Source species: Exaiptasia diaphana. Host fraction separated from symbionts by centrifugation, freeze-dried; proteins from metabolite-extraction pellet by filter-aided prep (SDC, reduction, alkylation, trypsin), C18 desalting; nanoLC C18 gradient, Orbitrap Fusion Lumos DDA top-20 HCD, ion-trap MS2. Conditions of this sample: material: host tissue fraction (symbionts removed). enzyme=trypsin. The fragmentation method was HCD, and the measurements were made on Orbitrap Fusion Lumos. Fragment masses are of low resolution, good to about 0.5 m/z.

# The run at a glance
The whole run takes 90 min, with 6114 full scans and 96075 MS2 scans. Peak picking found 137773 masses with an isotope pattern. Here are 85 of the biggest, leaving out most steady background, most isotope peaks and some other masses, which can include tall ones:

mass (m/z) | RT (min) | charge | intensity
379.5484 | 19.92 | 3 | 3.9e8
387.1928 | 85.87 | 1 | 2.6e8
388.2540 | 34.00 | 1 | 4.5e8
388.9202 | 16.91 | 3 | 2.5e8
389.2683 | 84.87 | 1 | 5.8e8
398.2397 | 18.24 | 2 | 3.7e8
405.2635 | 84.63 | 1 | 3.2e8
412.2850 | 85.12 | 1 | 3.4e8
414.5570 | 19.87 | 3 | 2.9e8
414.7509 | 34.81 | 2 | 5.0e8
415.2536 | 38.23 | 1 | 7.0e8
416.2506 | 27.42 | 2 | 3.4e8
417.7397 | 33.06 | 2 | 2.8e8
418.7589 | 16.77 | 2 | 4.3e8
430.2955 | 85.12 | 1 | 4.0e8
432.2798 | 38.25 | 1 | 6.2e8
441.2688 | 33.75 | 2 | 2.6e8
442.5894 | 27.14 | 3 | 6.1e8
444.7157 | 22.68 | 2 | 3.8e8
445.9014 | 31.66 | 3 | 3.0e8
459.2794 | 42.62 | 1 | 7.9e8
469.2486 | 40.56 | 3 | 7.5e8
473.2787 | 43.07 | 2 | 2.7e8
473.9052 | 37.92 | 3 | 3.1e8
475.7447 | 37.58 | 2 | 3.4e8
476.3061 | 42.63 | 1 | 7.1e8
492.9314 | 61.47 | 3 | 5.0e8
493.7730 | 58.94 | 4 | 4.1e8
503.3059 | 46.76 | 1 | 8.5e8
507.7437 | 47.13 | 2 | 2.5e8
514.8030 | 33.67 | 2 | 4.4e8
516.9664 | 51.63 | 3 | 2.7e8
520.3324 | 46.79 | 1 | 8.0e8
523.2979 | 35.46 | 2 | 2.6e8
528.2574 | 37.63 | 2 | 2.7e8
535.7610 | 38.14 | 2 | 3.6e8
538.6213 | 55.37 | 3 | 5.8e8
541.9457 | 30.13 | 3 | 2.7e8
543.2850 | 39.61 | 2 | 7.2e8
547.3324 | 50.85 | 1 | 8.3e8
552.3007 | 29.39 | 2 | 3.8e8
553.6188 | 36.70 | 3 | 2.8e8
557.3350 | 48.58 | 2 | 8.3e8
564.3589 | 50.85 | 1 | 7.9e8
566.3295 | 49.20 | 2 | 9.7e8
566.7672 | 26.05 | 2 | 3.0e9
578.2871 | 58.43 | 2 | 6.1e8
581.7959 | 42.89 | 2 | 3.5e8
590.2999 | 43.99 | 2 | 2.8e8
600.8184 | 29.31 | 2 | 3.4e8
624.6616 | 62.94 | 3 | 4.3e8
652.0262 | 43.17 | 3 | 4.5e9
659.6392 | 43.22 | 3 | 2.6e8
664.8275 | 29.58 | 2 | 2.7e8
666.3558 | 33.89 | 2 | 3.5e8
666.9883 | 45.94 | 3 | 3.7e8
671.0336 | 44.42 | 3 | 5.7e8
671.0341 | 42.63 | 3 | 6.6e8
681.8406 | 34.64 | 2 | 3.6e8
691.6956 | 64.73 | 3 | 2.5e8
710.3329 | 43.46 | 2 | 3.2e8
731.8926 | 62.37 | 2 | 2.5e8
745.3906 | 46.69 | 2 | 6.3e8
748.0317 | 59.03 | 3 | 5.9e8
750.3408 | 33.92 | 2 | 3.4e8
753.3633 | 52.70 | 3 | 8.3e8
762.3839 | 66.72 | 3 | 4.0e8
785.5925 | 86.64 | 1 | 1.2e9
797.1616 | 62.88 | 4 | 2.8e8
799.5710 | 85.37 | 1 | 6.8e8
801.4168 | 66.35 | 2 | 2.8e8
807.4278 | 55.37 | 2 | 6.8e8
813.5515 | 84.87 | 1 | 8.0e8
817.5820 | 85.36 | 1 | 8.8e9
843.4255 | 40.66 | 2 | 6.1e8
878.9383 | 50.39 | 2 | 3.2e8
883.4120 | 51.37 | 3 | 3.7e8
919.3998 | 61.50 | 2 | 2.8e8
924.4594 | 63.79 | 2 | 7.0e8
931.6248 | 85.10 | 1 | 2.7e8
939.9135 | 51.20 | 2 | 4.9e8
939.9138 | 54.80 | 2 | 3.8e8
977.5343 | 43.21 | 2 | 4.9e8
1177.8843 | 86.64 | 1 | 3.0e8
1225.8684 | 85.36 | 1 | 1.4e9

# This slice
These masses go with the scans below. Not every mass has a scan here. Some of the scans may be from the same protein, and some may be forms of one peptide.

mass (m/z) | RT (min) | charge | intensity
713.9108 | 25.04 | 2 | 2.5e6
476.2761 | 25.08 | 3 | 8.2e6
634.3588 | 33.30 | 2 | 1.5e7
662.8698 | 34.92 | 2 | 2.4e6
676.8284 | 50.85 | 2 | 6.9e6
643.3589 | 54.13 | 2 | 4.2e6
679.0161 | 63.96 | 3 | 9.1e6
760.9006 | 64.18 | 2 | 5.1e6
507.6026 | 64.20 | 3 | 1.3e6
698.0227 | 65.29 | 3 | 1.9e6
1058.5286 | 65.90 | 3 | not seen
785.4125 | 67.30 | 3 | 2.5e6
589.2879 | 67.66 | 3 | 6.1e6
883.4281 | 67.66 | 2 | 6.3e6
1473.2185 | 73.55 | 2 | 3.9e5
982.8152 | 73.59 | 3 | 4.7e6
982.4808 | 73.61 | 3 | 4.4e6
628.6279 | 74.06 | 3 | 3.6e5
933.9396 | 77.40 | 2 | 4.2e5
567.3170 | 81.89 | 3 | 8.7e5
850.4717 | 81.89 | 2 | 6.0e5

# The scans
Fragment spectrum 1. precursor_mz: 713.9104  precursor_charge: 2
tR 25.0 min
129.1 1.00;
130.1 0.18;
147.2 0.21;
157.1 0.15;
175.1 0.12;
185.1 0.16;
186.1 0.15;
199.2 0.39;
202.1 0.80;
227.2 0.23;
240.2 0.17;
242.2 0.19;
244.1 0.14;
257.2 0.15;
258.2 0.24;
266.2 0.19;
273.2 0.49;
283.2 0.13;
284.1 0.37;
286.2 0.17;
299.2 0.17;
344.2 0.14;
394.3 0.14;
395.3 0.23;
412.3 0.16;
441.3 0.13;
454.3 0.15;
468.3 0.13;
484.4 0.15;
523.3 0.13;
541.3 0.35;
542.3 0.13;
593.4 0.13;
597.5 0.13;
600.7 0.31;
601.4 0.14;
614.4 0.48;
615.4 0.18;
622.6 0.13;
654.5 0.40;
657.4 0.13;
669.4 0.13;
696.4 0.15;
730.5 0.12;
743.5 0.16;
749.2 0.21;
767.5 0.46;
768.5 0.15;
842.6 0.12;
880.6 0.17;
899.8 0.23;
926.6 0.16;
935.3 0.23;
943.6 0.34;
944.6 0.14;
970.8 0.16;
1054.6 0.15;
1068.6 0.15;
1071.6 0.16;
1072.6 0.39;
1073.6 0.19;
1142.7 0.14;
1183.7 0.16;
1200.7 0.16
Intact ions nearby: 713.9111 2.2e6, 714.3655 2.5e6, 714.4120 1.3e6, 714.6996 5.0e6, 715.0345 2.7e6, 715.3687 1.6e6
Peak labels:
147.2 y1
614.4 y5
743.5 y6
842.6 y7
943.6 y8
1072.6 y9
1200.7 y10
600.7 y10++
657.4 y11++
227.2 b2
484.4 b4
129.1 y1-H2O
257.2 y2-H2O
258.2 y2-NH3
1054.6 y9-H2O
1183.7 y10-NH3
199.2 a2
615.4 y5 isotope
944.6 y8 isotope
1073.6 y9 isotope
Ranking:
1. ILKETVEPEIQK - high

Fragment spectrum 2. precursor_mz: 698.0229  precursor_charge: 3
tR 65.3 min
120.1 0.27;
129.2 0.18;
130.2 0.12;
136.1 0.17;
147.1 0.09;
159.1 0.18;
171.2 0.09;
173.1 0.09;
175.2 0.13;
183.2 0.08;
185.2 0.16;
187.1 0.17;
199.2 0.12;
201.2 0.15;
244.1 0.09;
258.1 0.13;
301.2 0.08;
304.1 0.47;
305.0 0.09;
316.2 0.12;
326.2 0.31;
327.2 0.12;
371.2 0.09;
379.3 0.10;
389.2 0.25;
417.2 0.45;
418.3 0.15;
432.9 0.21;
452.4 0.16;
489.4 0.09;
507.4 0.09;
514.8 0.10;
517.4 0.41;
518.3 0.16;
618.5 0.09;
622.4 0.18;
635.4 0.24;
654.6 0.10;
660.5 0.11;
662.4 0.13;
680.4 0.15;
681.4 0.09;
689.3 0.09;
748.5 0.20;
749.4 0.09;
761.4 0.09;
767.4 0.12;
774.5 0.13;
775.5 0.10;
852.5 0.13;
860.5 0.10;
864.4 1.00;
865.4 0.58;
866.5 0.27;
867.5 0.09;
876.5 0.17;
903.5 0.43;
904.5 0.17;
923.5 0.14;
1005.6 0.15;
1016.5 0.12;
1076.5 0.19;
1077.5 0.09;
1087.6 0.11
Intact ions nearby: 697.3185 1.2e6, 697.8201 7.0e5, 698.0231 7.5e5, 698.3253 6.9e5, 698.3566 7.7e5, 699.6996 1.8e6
Peak labels:
175.2 y1
379.3 y3
507.4 y4
635.4 y5
748.5 y6
876.5 y7
1005.6 y8
1076.5 y9
171.2 b1
774.5 b6
903.5 b7
452.4 b7++
1016.5 b8
1087.6 b9
120.1 imm F
749.4 y6 isotope
904.5 b7 isotope
1077.5 y9 isotope
Ranking:
1. (cam)-IRADFNELAEQIQQGFR - medium

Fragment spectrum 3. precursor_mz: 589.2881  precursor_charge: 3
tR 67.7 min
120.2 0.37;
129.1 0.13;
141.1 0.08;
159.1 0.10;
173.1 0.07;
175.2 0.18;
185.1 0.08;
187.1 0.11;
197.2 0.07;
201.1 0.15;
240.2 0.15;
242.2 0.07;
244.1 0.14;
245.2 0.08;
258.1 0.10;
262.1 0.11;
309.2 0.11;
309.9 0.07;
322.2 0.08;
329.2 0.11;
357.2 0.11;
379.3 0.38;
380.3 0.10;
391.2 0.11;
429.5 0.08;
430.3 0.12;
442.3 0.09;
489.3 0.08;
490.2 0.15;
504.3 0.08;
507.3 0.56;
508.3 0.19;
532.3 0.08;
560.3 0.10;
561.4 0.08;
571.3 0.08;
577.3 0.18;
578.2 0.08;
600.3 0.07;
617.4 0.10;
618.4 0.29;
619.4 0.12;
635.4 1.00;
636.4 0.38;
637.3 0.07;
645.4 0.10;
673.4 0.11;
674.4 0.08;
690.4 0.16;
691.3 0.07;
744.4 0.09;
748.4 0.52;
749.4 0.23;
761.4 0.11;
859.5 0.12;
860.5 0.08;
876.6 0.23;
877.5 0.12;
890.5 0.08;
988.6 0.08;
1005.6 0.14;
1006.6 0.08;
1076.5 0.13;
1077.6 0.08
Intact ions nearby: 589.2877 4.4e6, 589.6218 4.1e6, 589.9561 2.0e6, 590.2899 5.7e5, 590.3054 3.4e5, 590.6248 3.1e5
Peak labels:
175.2 y1
322.2 y2
379.3 y3
507.3 y4
635.4 y5
748.4 y6
876.6 y7
1005.6 y8
1076.5 y9
187.1 b2
577.3 b5
690.4 b6
761.4 b7
890.5 b8
489.3 y4-H2O
617.4 y5-H2O
618.4 y5-NH3
859.5 y7-NH3
988.6 y8-NH3
430.3 b4-H2O
673.4 b6-NH3
159.1 a2
120.2 imm F
380.3 y3 isotope
508.3 y4 isotope
578.2 b5 isotope
619.4 y5-NH3 isotope
636.4 y5 isotope
691.3 b6 isotope
749.4 y6 isotope
860.5 y7-NH3 isotope
877.5 y7 isotope
1006.6 y8 isotope
1077.6 y9 isotope
Ranking:
1. ADFNELAEQIQQGFR - high

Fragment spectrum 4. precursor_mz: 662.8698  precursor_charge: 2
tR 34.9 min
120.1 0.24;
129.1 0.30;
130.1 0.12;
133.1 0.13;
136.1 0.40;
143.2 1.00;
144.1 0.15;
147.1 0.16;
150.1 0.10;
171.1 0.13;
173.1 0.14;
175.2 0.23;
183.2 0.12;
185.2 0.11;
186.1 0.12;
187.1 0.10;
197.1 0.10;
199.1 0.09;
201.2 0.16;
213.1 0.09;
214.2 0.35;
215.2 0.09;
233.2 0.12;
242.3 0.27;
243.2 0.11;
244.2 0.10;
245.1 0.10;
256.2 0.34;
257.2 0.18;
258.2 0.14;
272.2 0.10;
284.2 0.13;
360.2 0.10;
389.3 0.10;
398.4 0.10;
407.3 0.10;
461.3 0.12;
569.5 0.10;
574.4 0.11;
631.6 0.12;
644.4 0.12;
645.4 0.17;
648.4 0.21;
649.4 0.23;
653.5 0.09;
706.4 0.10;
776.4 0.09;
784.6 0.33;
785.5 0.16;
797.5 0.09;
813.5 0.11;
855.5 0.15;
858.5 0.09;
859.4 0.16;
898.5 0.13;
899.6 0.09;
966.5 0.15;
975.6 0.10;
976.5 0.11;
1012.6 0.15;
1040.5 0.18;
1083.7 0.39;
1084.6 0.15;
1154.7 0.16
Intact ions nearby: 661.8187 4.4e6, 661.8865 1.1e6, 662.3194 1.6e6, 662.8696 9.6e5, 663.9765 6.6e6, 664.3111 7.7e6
Peak labels:
175.2 y1
360.2 y3
461.3 y4
574.4 y5
784.6 y7
898.5 y8
1012.6 y9
1083.7 y10
1154.7 y11
171.1 b1
242.3 b2
143.2 a1
214.2 a2
785.5 y7 isotope
899.6 y8 isotope
1084.6 y10 isotope
Ranking:
1. (cam)-LAANNPLLTGQR - fairly high

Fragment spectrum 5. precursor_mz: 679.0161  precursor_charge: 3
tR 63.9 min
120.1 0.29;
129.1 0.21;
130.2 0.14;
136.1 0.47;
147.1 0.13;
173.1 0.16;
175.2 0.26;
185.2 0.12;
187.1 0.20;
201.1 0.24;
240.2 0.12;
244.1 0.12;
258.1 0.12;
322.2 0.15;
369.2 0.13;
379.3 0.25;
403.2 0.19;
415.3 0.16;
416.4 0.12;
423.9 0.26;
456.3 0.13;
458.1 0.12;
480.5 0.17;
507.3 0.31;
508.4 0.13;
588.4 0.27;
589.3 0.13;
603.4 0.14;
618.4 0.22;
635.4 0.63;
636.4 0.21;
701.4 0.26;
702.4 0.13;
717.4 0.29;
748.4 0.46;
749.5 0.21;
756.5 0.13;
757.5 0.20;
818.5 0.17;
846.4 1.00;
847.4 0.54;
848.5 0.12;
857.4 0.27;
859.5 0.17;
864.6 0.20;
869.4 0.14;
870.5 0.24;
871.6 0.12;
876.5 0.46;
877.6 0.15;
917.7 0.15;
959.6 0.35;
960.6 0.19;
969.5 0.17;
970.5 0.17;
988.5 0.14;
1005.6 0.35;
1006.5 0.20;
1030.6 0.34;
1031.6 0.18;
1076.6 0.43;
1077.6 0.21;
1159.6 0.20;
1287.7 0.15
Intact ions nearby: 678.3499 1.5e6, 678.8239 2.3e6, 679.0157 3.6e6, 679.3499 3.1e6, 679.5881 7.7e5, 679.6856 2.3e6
Relative to scan 3, this peptide measures about 269.18 Da heavier. Recurring here: that scan's y2, y3, y4, y5, y6, y7, y8 and y9. Moved by the same mass: scan 3's b2 to 456.3 (b4 here), b5 to 846.4 (b7 here), b6 to 959.6 (b8 here), b7 to 1030.6 (b9 here), b8 to 1159.6 (b10 here).
Peak labels:
175.2 y1
322.2 y2
379.3 y3
507.3 y4
635.4 y5
748.4 y6
876.5 y7
1005.6 y8
1076.6 y9
456.3 b4
603.4 b5
846.4 b7
423.9 b7++
959.6 b8
480.5 b8++
1030.6 b9
1159.6 b10
1287.7 b11
857.4 b15++
618.4 y5-NH3
859.5 y7-NH3
988.5 y8-NH3
818.5 a7
120.1 imm F
508.4 y4 isotope
636.4 y5 isotope
749.5 y6 isotope
847.4 b7 isotope
877.6 y7 isotope
960.6 b8 isotope
1006.5 y8 isotope
1031.6 b9 isotope
1077.6 y9 isotope
Ranking:
1. IRADFNELAEQIQQGFR - high

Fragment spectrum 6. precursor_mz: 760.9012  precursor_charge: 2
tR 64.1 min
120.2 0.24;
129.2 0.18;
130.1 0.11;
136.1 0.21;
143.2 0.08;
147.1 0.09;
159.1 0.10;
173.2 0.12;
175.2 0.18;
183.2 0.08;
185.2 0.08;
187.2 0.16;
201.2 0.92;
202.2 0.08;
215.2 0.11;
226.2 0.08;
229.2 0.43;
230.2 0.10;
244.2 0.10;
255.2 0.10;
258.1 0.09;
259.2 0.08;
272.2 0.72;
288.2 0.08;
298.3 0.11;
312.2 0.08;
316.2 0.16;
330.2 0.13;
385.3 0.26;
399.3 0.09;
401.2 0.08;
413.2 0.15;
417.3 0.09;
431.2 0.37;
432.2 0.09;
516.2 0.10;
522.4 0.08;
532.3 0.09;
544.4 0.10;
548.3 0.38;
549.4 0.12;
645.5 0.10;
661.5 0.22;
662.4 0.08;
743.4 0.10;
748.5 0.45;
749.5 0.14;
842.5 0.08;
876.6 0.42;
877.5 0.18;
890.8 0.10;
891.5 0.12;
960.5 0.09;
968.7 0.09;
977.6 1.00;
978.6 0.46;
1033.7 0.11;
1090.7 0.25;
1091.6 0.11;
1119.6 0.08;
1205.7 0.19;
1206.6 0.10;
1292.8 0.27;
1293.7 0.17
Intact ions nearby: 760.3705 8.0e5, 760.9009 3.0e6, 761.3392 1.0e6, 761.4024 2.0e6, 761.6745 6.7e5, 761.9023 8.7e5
Peak labels:
175.2 y1
272.2 y2
385.3 y3
548.3 y4
661.5 y5
748.5 y6
876.6 y7
977.6 y8
1090.7 y9
1205.7 y10
1292.8 y11
229.2 b2
316.2 b3
431.2 b4
544.4 b5
255.2 y2-NH3
298.3 b3-H2O
413.2 b4-H2O
842.5 b8-H2O
1119.6 b10-NH3
201.2 a2
288.2 a3
516.2 a5
136.1 imm Y
432.2 b4 isotope
549.4 y4 isotope
662.4 y5 isotope
749.5 y6 isotope
877.5 y7 isotope
978.6 y8 isotope
1091.6 y9 isotope
1206.6 y10 isotope
1293.7 y11 isotope
Ranking:
1. DISDITQSIYIPR - high

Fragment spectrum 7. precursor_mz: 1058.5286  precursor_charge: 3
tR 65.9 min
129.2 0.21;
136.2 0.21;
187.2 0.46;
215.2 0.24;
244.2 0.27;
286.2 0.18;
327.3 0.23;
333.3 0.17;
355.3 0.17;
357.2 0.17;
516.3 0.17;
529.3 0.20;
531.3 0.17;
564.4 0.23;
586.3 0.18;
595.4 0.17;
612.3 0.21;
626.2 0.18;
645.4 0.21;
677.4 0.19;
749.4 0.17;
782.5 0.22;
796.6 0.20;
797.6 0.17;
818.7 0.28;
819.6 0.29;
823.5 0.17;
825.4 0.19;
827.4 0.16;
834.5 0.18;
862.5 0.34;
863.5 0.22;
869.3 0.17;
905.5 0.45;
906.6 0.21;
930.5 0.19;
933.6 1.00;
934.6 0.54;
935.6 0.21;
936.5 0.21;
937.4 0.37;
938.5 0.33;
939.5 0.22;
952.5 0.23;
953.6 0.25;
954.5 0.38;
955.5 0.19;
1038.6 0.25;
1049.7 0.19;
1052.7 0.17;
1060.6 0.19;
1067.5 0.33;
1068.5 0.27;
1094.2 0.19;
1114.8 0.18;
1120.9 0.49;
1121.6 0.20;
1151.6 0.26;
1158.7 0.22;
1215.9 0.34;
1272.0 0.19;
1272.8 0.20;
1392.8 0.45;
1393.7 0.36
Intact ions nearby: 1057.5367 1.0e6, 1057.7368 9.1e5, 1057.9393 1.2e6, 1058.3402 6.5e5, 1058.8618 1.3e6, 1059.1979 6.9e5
Peak labels:
333.3 y3
595.4 y5
825.4 y7
954.5 y8
1067.5 y9
1120.9 y20++
586.3 b6
749.4 b7
862.5 b8
933.6 b9
564.4 b11++
129.2 y1-H2O
936.5 y8-H2O
834.5 a8
905.5 a9
136.2 imm Y
863.5 b8 isotope
934.6 b9 isotope
955.5 y8 isotope
1068.5 y9 isotope
Ranking:
1. ARGTVTYIAPPGNYTITDTILETEFDGEK picked at isotope +1 - fairly high

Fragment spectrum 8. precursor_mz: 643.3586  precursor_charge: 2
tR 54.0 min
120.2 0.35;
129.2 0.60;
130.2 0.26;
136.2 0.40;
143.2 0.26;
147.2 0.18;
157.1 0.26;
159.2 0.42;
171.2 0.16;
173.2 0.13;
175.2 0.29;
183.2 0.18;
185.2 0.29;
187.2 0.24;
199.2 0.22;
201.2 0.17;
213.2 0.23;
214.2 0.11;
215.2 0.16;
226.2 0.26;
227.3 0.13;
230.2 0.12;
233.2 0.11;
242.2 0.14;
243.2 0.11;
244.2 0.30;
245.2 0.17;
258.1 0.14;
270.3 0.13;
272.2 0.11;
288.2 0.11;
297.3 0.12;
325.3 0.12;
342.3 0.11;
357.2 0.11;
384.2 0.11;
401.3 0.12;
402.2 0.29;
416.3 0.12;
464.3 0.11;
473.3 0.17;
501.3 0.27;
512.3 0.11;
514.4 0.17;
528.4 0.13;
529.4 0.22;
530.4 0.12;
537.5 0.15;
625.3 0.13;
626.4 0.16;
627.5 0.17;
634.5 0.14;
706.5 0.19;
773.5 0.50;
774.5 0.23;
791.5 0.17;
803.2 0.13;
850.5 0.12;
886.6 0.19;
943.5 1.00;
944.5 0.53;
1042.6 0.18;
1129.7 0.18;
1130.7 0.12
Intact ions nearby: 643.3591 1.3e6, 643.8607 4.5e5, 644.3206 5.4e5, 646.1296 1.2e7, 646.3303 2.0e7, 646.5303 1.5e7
Peak labels:
175.2 y1
288.2 y2
416.3 y3
529.4 y4
773.5 y6
886.6 y7
943.5 y8
1042.6 y9
1129.7 y10
157.1 b2
244.2 b3
270.3 y2-H2O
512.3 y4-NH3
626.4 y5-H2O
226.2 b3-H2O
325.3 b4-H2O
129.2 a2
634.5 prec-H2O++
774.5 y6 isotope
944.5 y8 isotope
1130.7 y10 isotope
Ranking:
1. GVSVGIEDLQLR - high

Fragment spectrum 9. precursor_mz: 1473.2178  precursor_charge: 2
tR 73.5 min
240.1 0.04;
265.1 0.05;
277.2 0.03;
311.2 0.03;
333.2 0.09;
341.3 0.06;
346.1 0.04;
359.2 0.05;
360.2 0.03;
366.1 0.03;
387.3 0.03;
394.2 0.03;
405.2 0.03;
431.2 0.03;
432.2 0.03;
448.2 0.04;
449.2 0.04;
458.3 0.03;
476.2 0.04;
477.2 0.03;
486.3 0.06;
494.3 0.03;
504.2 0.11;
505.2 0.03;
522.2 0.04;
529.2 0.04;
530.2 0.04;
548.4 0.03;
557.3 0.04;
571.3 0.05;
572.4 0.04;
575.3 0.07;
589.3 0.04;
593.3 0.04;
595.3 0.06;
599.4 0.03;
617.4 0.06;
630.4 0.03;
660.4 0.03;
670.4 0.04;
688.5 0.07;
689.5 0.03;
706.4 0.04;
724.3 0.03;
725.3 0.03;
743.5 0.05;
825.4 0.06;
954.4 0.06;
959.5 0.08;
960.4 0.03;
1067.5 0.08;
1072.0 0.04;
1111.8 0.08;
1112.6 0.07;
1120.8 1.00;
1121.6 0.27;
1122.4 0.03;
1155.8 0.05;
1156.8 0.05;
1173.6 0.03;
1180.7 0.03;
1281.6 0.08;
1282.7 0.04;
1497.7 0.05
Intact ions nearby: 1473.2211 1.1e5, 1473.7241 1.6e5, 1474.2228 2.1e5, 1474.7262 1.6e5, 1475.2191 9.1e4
Peak labels:
333.2 y3
448.2 y4
595.3 y5
724.3 y6
825.4 y7
954.4 y8
1067.5 y9
1180.7 y10
1281.6 y11
1497.7 y13
1072.0 y19++
1120.8 y20++
359.2 b4
522.2 b5
706.4 b7
431.2 y4-NH3
240.1 b3-H2O
341.3 b4-H2O
504.2 b5-H2O
617.4 b6-H2O
688.5 b7-H2O
494.3 a5
689.5 b7-H2O isotope
1282.7 y11 isotope
Ranking:
1. GTVTYIAPPGNYTITDTILETEFDGEK - high

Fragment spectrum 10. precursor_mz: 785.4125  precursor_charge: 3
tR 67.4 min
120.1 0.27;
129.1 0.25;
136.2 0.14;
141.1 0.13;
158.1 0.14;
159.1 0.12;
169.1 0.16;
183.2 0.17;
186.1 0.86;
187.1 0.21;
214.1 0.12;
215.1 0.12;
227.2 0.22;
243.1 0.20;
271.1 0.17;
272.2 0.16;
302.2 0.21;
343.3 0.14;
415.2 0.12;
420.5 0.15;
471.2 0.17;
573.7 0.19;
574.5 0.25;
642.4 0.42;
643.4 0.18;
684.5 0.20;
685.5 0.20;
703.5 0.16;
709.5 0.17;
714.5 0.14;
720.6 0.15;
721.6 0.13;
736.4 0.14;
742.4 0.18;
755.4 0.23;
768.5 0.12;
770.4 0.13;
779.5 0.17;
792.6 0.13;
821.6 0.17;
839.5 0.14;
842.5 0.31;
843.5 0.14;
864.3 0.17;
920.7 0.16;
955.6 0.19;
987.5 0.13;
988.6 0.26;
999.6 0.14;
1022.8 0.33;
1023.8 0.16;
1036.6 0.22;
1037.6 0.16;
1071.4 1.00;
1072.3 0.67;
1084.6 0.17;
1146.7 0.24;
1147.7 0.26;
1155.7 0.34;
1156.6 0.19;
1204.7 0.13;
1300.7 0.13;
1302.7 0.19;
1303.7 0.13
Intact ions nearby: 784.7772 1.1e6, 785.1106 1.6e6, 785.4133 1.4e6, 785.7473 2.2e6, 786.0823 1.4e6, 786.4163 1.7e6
Peak labels:
272.2 y2
343.3 y3
471.2 y4
642.4 y6
755.4 y7
842.5 y8
955.6 y9
1084.6 y10
1155.7 y11
1302.7 y12
720.6 y13++
864.3 y16++
920.7 y17++
1022.8 y19++
1071.4 y20++
214.1 b2
158.1 y1-NH3
186.1 a2
779.5 prec-H2O+++
120.1 imm F
643.4 y6 isotope
843.5 y8 isotope
1156.6 y11 isotope
1303.7 y12 isotope
Ranking:
1. NVPGFLSSIHFAELSLGNQAPR - high

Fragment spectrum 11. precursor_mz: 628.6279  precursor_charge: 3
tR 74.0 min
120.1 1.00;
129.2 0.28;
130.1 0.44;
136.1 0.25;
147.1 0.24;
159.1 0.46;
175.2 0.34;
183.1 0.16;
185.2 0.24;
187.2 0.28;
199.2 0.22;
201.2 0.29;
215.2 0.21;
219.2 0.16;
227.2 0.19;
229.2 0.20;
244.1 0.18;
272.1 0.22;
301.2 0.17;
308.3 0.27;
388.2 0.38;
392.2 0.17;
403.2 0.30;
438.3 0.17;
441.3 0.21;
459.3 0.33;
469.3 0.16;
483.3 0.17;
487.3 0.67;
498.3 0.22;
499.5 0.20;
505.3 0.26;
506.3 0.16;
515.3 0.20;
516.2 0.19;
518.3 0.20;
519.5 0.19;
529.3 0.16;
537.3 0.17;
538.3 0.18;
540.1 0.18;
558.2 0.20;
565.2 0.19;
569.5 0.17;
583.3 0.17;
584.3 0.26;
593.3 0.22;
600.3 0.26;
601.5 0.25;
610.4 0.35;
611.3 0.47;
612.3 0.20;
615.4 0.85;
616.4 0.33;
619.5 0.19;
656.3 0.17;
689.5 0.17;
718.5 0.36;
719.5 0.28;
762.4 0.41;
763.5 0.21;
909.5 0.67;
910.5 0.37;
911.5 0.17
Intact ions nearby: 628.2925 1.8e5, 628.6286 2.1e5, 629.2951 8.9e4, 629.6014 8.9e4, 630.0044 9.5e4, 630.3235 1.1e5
Peak labels:
175.2 y1
403.2 y3
518.3 y4
615.4 y5
308.3 y5++
762.4 y6
909.5 y7
392.2 b3
438.3 b7++
487.3 b4-H2O
584.3 b5-H2O
120.1 imm F
159.1 imm W
616.4 y5 isotope
763.5 y6 isotope
910.5 y7 isotope
Ranking:
1. M(ox)EDLPSWVFFPDVER picked at isotope +1 - high

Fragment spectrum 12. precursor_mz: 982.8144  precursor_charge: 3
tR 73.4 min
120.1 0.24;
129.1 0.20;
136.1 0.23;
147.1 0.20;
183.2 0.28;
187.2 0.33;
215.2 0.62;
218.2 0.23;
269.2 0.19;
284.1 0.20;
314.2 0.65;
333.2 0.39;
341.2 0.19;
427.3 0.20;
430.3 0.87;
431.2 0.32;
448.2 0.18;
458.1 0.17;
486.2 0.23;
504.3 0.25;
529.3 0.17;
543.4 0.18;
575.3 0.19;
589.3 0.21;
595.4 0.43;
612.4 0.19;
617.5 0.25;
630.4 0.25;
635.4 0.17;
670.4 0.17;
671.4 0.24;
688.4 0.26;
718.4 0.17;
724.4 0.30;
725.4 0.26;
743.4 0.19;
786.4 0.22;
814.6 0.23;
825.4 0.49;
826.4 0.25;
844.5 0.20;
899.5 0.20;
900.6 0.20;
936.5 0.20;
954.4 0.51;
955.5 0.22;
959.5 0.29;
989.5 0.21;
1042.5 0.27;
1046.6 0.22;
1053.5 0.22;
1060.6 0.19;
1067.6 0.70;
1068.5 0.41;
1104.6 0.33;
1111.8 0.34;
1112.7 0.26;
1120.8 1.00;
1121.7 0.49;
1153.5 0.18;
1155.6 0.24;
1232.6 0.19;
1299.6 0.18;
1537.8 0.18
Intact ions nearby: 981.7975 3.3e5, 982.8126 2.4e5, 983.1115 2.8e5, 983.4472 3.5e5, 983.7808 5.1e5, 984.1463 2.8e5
Peak labels:
147.1 y1
333.2 y3
448.2 y4
595.4 y5
724.4 y6
825.4 y7
954.4 y8
1067.6 y9
1120.8 y20++
635.4 b6
1111.8 b21++
129.1 y1-H2O
430.3 y4-H2O
936.5 y8-H2O
341.2 b4-H2O
504.3 b5-H2O
617.5 b6-H2O
688.4 b7-H2O
1053.5 b11-H2O
120.1 imm F
136.1 imm Y
431.2 y4-H2O isotope
826.4 y7 isotope
955.5 y8 isotope
1068.5 y9 isotope
Ranking:
1. GTVTYIAPPGNYTITDTILETEFDGEK picked at isotope +1 - fairly high

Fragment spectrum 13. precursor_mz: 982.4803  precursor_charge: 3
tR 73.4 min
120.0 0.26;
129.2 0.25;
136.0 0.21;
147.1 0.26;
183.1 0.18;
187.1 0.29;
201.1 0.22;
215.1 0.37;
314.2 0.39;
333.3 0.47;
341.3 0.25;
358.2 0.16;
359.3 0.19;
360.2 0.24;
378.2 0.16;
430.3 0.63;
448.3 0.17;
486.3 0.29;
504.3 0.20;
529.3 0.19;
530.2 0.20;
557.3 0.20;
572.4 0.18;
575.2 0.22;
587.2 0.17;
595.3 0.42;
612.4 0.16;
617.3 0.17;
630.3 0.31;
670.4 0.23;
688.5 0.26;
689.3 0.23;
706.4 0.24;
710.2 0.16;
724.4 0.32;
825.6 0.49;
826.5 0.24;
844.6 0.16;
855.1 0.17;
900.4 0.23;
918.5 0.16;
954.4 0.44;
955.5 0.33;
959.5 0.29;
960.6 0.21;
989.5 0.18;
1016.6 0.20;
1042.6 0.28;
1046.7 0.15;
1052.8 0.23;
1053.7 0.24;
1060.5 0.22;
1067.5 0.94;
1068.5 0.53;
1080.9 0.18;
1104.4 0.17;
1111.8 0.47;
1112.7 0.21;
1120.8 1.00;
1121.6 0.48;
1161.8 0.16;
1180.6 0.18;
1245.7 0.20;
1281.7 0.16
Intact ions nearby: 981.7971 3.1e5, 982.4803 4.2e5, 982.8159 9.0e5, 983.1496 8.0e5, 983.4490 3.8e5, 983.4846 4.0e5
The same neutral mass as scan 9, at another charge and at about the same time. Shared peaks include that scan's y5, y6, y7, y8, y9, y10, y11 and y20++.
Peak labels:
147.1 y1
333.3 y3
448.3 y4
595.3 y5
724.4 y6
825.6 y7
954.4 y8
1067.5 y9
1180.6 y10
1281.7 y11
1120.8 y20++
359.3 b4
706.4 b7
900.4 b9
1111.8 b21++
129.2 y1-H2O
430.3 y4-H2O
341.3 b4-H2O
504.3 b5-H2O
617.3 b6-H2O
688.5 b7-H2O
1053.7 b11-H2O
120.0 imm F
136.0 imm Y
826.5 y7 isotope
955.5 y8 isotope
1068.5 y9 isotope
Ranking:
1. GTVTYIAPPGNYTITDTILETEFDGEK - high

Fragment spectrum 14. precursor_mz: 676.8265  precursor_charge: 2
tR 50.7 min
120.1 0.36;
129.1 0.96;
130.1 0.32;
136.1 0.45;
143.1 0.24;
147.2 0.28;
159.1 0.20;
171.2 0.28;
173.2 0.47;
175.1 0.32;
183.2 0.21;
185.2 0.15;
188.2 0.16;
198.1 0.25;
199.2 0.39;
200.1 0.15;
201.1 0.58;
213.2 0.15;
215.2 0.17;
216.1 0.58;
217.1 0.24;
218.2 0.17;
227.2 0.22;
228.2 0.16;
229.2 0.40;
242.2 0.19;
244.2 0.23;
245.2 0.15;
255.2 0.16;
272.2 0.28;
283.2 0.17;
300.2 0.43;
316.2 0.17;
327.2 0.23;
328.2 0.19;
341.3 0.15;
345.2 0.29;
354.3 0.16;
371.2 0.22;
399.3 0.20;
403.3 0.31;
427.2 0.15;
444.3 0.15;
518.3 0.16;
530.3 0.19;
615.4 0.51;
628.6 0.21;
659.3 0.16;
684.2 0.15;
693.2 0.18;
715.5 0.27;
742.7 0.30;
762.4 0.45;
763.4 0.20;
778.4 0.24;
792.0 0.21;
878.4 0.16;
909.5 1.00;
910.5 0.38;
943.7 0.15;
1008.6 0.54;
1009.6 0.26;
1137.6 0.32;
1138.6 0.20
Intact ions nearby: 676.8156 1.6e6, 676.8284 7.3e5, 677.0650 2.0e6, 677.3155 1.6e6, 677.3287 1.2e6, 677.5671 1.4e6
Peak labels:
175.1 y1
403.3 y3
518.3 y4
615.4 y5
762.4 y6
909.5 y7
1008.6 y8
1137.6 y9
216.1 b2
345.2 b3
444.3 b4
198.1 b2-H2O
199.2 b2-NH3
327.2 b3-H2O
427.2 b4-NH3
188.2 a2
120.1 imm F
763.4 y6 isotope
910.5 y7 isotope
1009.6 y8 isotope
1138.6 y9 isotope
Ranking:
1. NTEVFFPDVER - high

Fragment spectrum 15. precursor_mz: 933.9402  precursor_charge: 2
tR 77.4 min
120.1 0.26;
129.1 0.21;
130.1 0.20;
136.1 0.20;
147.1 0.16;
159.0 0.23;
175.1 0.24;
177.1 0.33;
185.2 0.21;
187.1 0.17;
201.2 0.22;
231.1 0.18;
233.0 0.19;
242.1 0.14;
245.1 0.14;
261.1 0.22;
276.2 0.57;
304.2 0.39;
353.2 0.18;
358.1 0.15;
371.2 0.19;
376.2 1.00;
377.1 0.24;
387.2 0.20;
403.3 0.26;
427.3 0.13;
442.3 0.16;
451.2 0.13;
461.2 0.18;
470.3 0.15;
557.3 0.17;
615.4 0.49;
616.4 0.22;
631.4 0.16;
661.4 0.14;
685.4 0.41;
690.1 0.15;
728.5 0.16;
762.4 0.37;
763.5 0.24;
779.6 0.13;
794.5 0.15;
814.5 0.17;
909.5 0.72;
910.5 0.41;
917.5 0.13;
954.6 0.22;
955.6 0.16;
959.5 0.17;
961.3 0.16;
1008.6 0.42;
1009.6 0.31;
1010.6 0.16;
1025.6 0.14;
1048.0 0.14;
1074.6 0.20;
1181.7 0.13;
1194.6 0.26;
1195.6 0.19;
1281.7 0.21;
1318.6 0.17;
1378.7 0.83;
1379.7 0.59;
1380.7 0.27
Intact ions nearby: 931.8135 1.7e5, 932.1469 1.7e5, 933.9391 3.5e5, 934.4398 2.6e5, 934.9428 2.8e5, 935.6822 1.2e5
Peak labels:
175.1 y1
304.2 y2
403.3 y3
615.4 y5
762.4 y6
909.5 y7
1008.6 y8
1194.6 y9
1281.7 y10
1378.7 y11
690.1 y11++
261.1 b2
376.2 b3
358.1 b3-H2O
461.2 a4
120.1 imm F
159.0 imm W
377.1 b3 isotope
616.4 y5 isotope
910.5 y7 isotope
1009.6 y8 isotope
1195.6 y9 isotope
1379.7 y11 isotope
Ranking:
1. MEDLPSWVFFPDVER - high

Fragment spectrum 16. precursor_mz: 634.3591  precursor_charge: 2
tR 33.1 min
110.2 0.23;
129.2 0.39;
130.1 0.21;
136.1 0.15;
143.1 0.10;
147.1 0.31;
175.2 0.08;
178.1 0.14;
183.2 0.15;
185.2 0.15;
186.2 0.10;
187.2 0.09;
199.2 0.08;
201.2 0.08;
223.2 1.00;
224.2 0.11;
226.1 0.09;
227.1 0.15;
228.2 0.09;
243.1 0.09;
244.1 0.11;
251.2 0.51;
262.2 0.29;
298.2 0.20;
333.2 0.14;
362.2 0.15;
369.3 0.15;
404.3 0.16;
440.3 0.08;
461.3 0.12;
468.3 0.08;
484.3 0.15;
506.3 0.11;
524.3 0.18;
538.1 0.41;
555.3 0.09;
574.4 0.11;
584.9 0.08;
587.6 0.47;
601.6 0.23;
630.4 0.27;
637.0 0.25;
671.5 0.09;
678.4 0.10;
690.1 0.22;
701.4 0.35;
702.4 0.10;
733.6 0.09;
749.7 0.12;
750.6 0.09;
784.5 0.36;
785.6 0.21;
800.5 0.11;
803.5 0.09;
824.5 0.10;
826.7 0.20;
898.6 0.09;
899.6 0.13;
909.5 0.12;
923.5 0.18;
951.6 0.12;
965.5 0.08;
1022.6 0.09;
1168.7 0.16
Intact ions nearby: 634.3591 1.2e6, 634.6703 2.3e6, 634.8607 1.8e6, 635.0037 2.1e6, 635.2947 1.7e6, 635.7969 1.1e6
Relative to scan 4, this peptide measures about 57.02 Da lighter. The peaks in common include scan 4's y1, y4, y5, y7 and y8. Moved by the same mass: that scan's b2 to 185.2.
Peak labels:
175.2 y1
461.3 y4
574.4 y5
784.5 y7
898.6 y8
185.2 b2
484.3 b5
965.5 b10
785.6 y7 isotope
Ranking:
1. LAANNPLLTGQR - fairly high

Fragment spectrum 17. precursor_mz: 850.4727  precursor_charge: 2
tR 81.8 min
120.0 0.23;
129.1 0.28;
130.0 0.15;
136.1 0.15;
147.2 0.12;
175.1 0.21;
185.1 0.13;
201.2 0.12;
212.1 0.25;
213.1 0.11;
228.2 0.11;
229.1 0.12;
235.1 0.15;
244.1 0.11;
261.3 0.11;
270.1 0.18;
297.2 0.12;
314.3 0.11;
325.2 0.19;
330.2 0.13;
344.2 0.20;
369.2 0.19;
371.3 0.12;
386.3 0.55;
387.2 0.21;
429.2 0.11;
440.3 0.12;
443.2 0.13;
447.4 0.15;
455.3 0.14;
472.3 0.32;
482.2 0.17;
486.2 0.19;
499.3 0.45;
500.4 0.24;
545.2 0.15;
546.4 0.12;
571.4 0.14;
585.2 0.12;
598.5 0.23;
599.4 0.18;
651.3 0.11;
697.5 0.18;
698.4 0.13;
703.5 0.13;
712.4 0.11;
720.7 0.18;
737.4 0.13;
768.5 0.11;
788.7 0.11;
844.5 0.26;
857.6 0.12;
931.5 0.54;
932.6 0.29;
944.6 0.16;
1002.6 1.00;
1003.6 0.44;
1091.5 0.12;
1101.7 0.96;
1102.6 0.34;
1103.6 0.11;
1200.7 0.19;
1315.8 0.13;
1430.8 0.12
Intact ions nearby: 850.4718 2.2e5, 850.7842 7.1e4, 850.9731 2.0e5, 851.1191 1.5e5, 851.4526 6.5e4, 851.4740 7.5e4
Peak labels:
175.1 y1
386.3 y3
499.3 y4
598.5 y5
697.5 y6
844.5 y7
931.5 y8
1002.6 y9
1101.7 y10
1200.7 y11
1315.8 y12
1430.8 y13
270.1 b3
698.4 b7
369.2 y3-NH3
482.2 b5-H2O
129.1 a2
472.3 a5
571.4 a6
120.0 imm F
932.6 y8 isotope
Ranking:
1. GVIDDVVASFVVLPNR - high

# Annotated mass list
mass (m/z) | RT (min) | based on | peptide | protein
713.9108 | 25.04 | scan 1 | ILKETVEPEIQK | Uncharacterized protein (A0A913XK37)
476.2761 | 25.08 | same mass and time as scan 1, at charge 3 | ILKETVEPEIQK | Uncharacterized protein (A0A913XK37)
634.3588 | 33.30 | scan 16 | LAANNPLLTGQR | H(+)-transporting two-sector ATPase (A0A913Y134)
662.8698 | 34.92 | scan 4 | (cam)-LAANNPLLTGQR | H(+)-transporting two-sector ATPase (A0A913Y134)
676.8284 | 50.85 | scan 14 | NTEVFFPDVER | a variant or close relative of Uncharacterized protein (A0A913XK37)
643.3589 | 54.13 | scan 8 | GVSVGIEDLQLR | Uncharacterized protein (A0A913XK37)
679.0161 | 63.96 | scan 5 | IRADFNELAEQIQQGFR | H(+)-transporting two-sector ATPase (A0A913Y134)
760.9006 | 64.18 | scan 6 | DISDITQSIYIPR | H(+)-transporting two-sector ATPase (A0A913Y134)
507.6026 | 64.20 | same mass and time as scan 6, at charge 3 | DISDITQSIYIPR | H(+)-transporting two-sector ATPase (A0A913Y134)
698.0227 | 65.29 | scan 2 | (cam)-IRADFNELAEQIQQGFR (uncertain) | H(+)-transporting two-sector ATPase (A0A913Y134), if the peptide is right
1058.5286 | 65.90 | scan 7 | ARGTVTYIAPPGNYTITDTILETEFDGEK picked at isotope +1 | H(+)-transporting two-sector ATPase (A0A913Y134)
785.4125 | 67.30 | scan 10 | NVPGFLSSIHFAELSLGNQAPR | Uncharacterized protein (A0A913XK37)
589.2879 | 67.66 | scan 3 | ADFNELAEQIQQGFR | H(+)-transporting two-sector ATPase (A0A913Y134)
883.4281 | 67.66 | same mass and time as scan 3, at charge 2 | ADFNELAEQIQQGFR | H(+)-transporting two-sector ATPase (A0A913Y134)
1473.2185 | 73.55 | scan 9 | GTVTYIAPPGNYTITDTILETEFDGEK | H(+)-transporting two-sector ATPase (A0A913Y134)
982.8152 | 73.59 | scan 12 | GTVTYIAPPGNYTITDTILETEFDGEK picked at isotope +1 | H(+)-transporting two-sector ATPase (A0A913Y134)
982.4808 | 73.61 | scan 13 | GTVTYIAPPGNYTITDTILETEFDGEK | H(+)-transporting two-sector ATPase (A0A913Y134)
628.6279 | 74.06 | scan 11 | M(ox)EDLPSWVFFPDVER picked at isotope +1 | Uncharacterized protein (A0A913XK37)
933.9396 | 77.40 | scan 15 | MEDLPSWVFFPDVER | Uncharacterized protein (A0A913XK37)
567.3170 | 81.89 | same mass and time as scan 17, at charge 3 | GVIDDVVASFVVLPNR | Uncharacterized protein (A0A913XK37)
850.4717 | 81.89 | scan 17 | GVIDDVVASFVVLPNR | Uncharacterized protein (A0A913XK37)

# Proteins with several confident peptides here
- Scans 1, 8, 10, 11, 14, 15 and 17: 6 peptides of Uncharacterized protein (A0A913XK37) or of its close relatives.
- Scans 3, 4, 5, 6, 7, 9, 12, 13 and 16: 6 peptides of H(+)-transporting two-sector ATPase (A0A913Y134). These scans cover residues 113-125, 176-204, 225-236 and 601-617 of its 621 residues. Scan 2 may belong here too.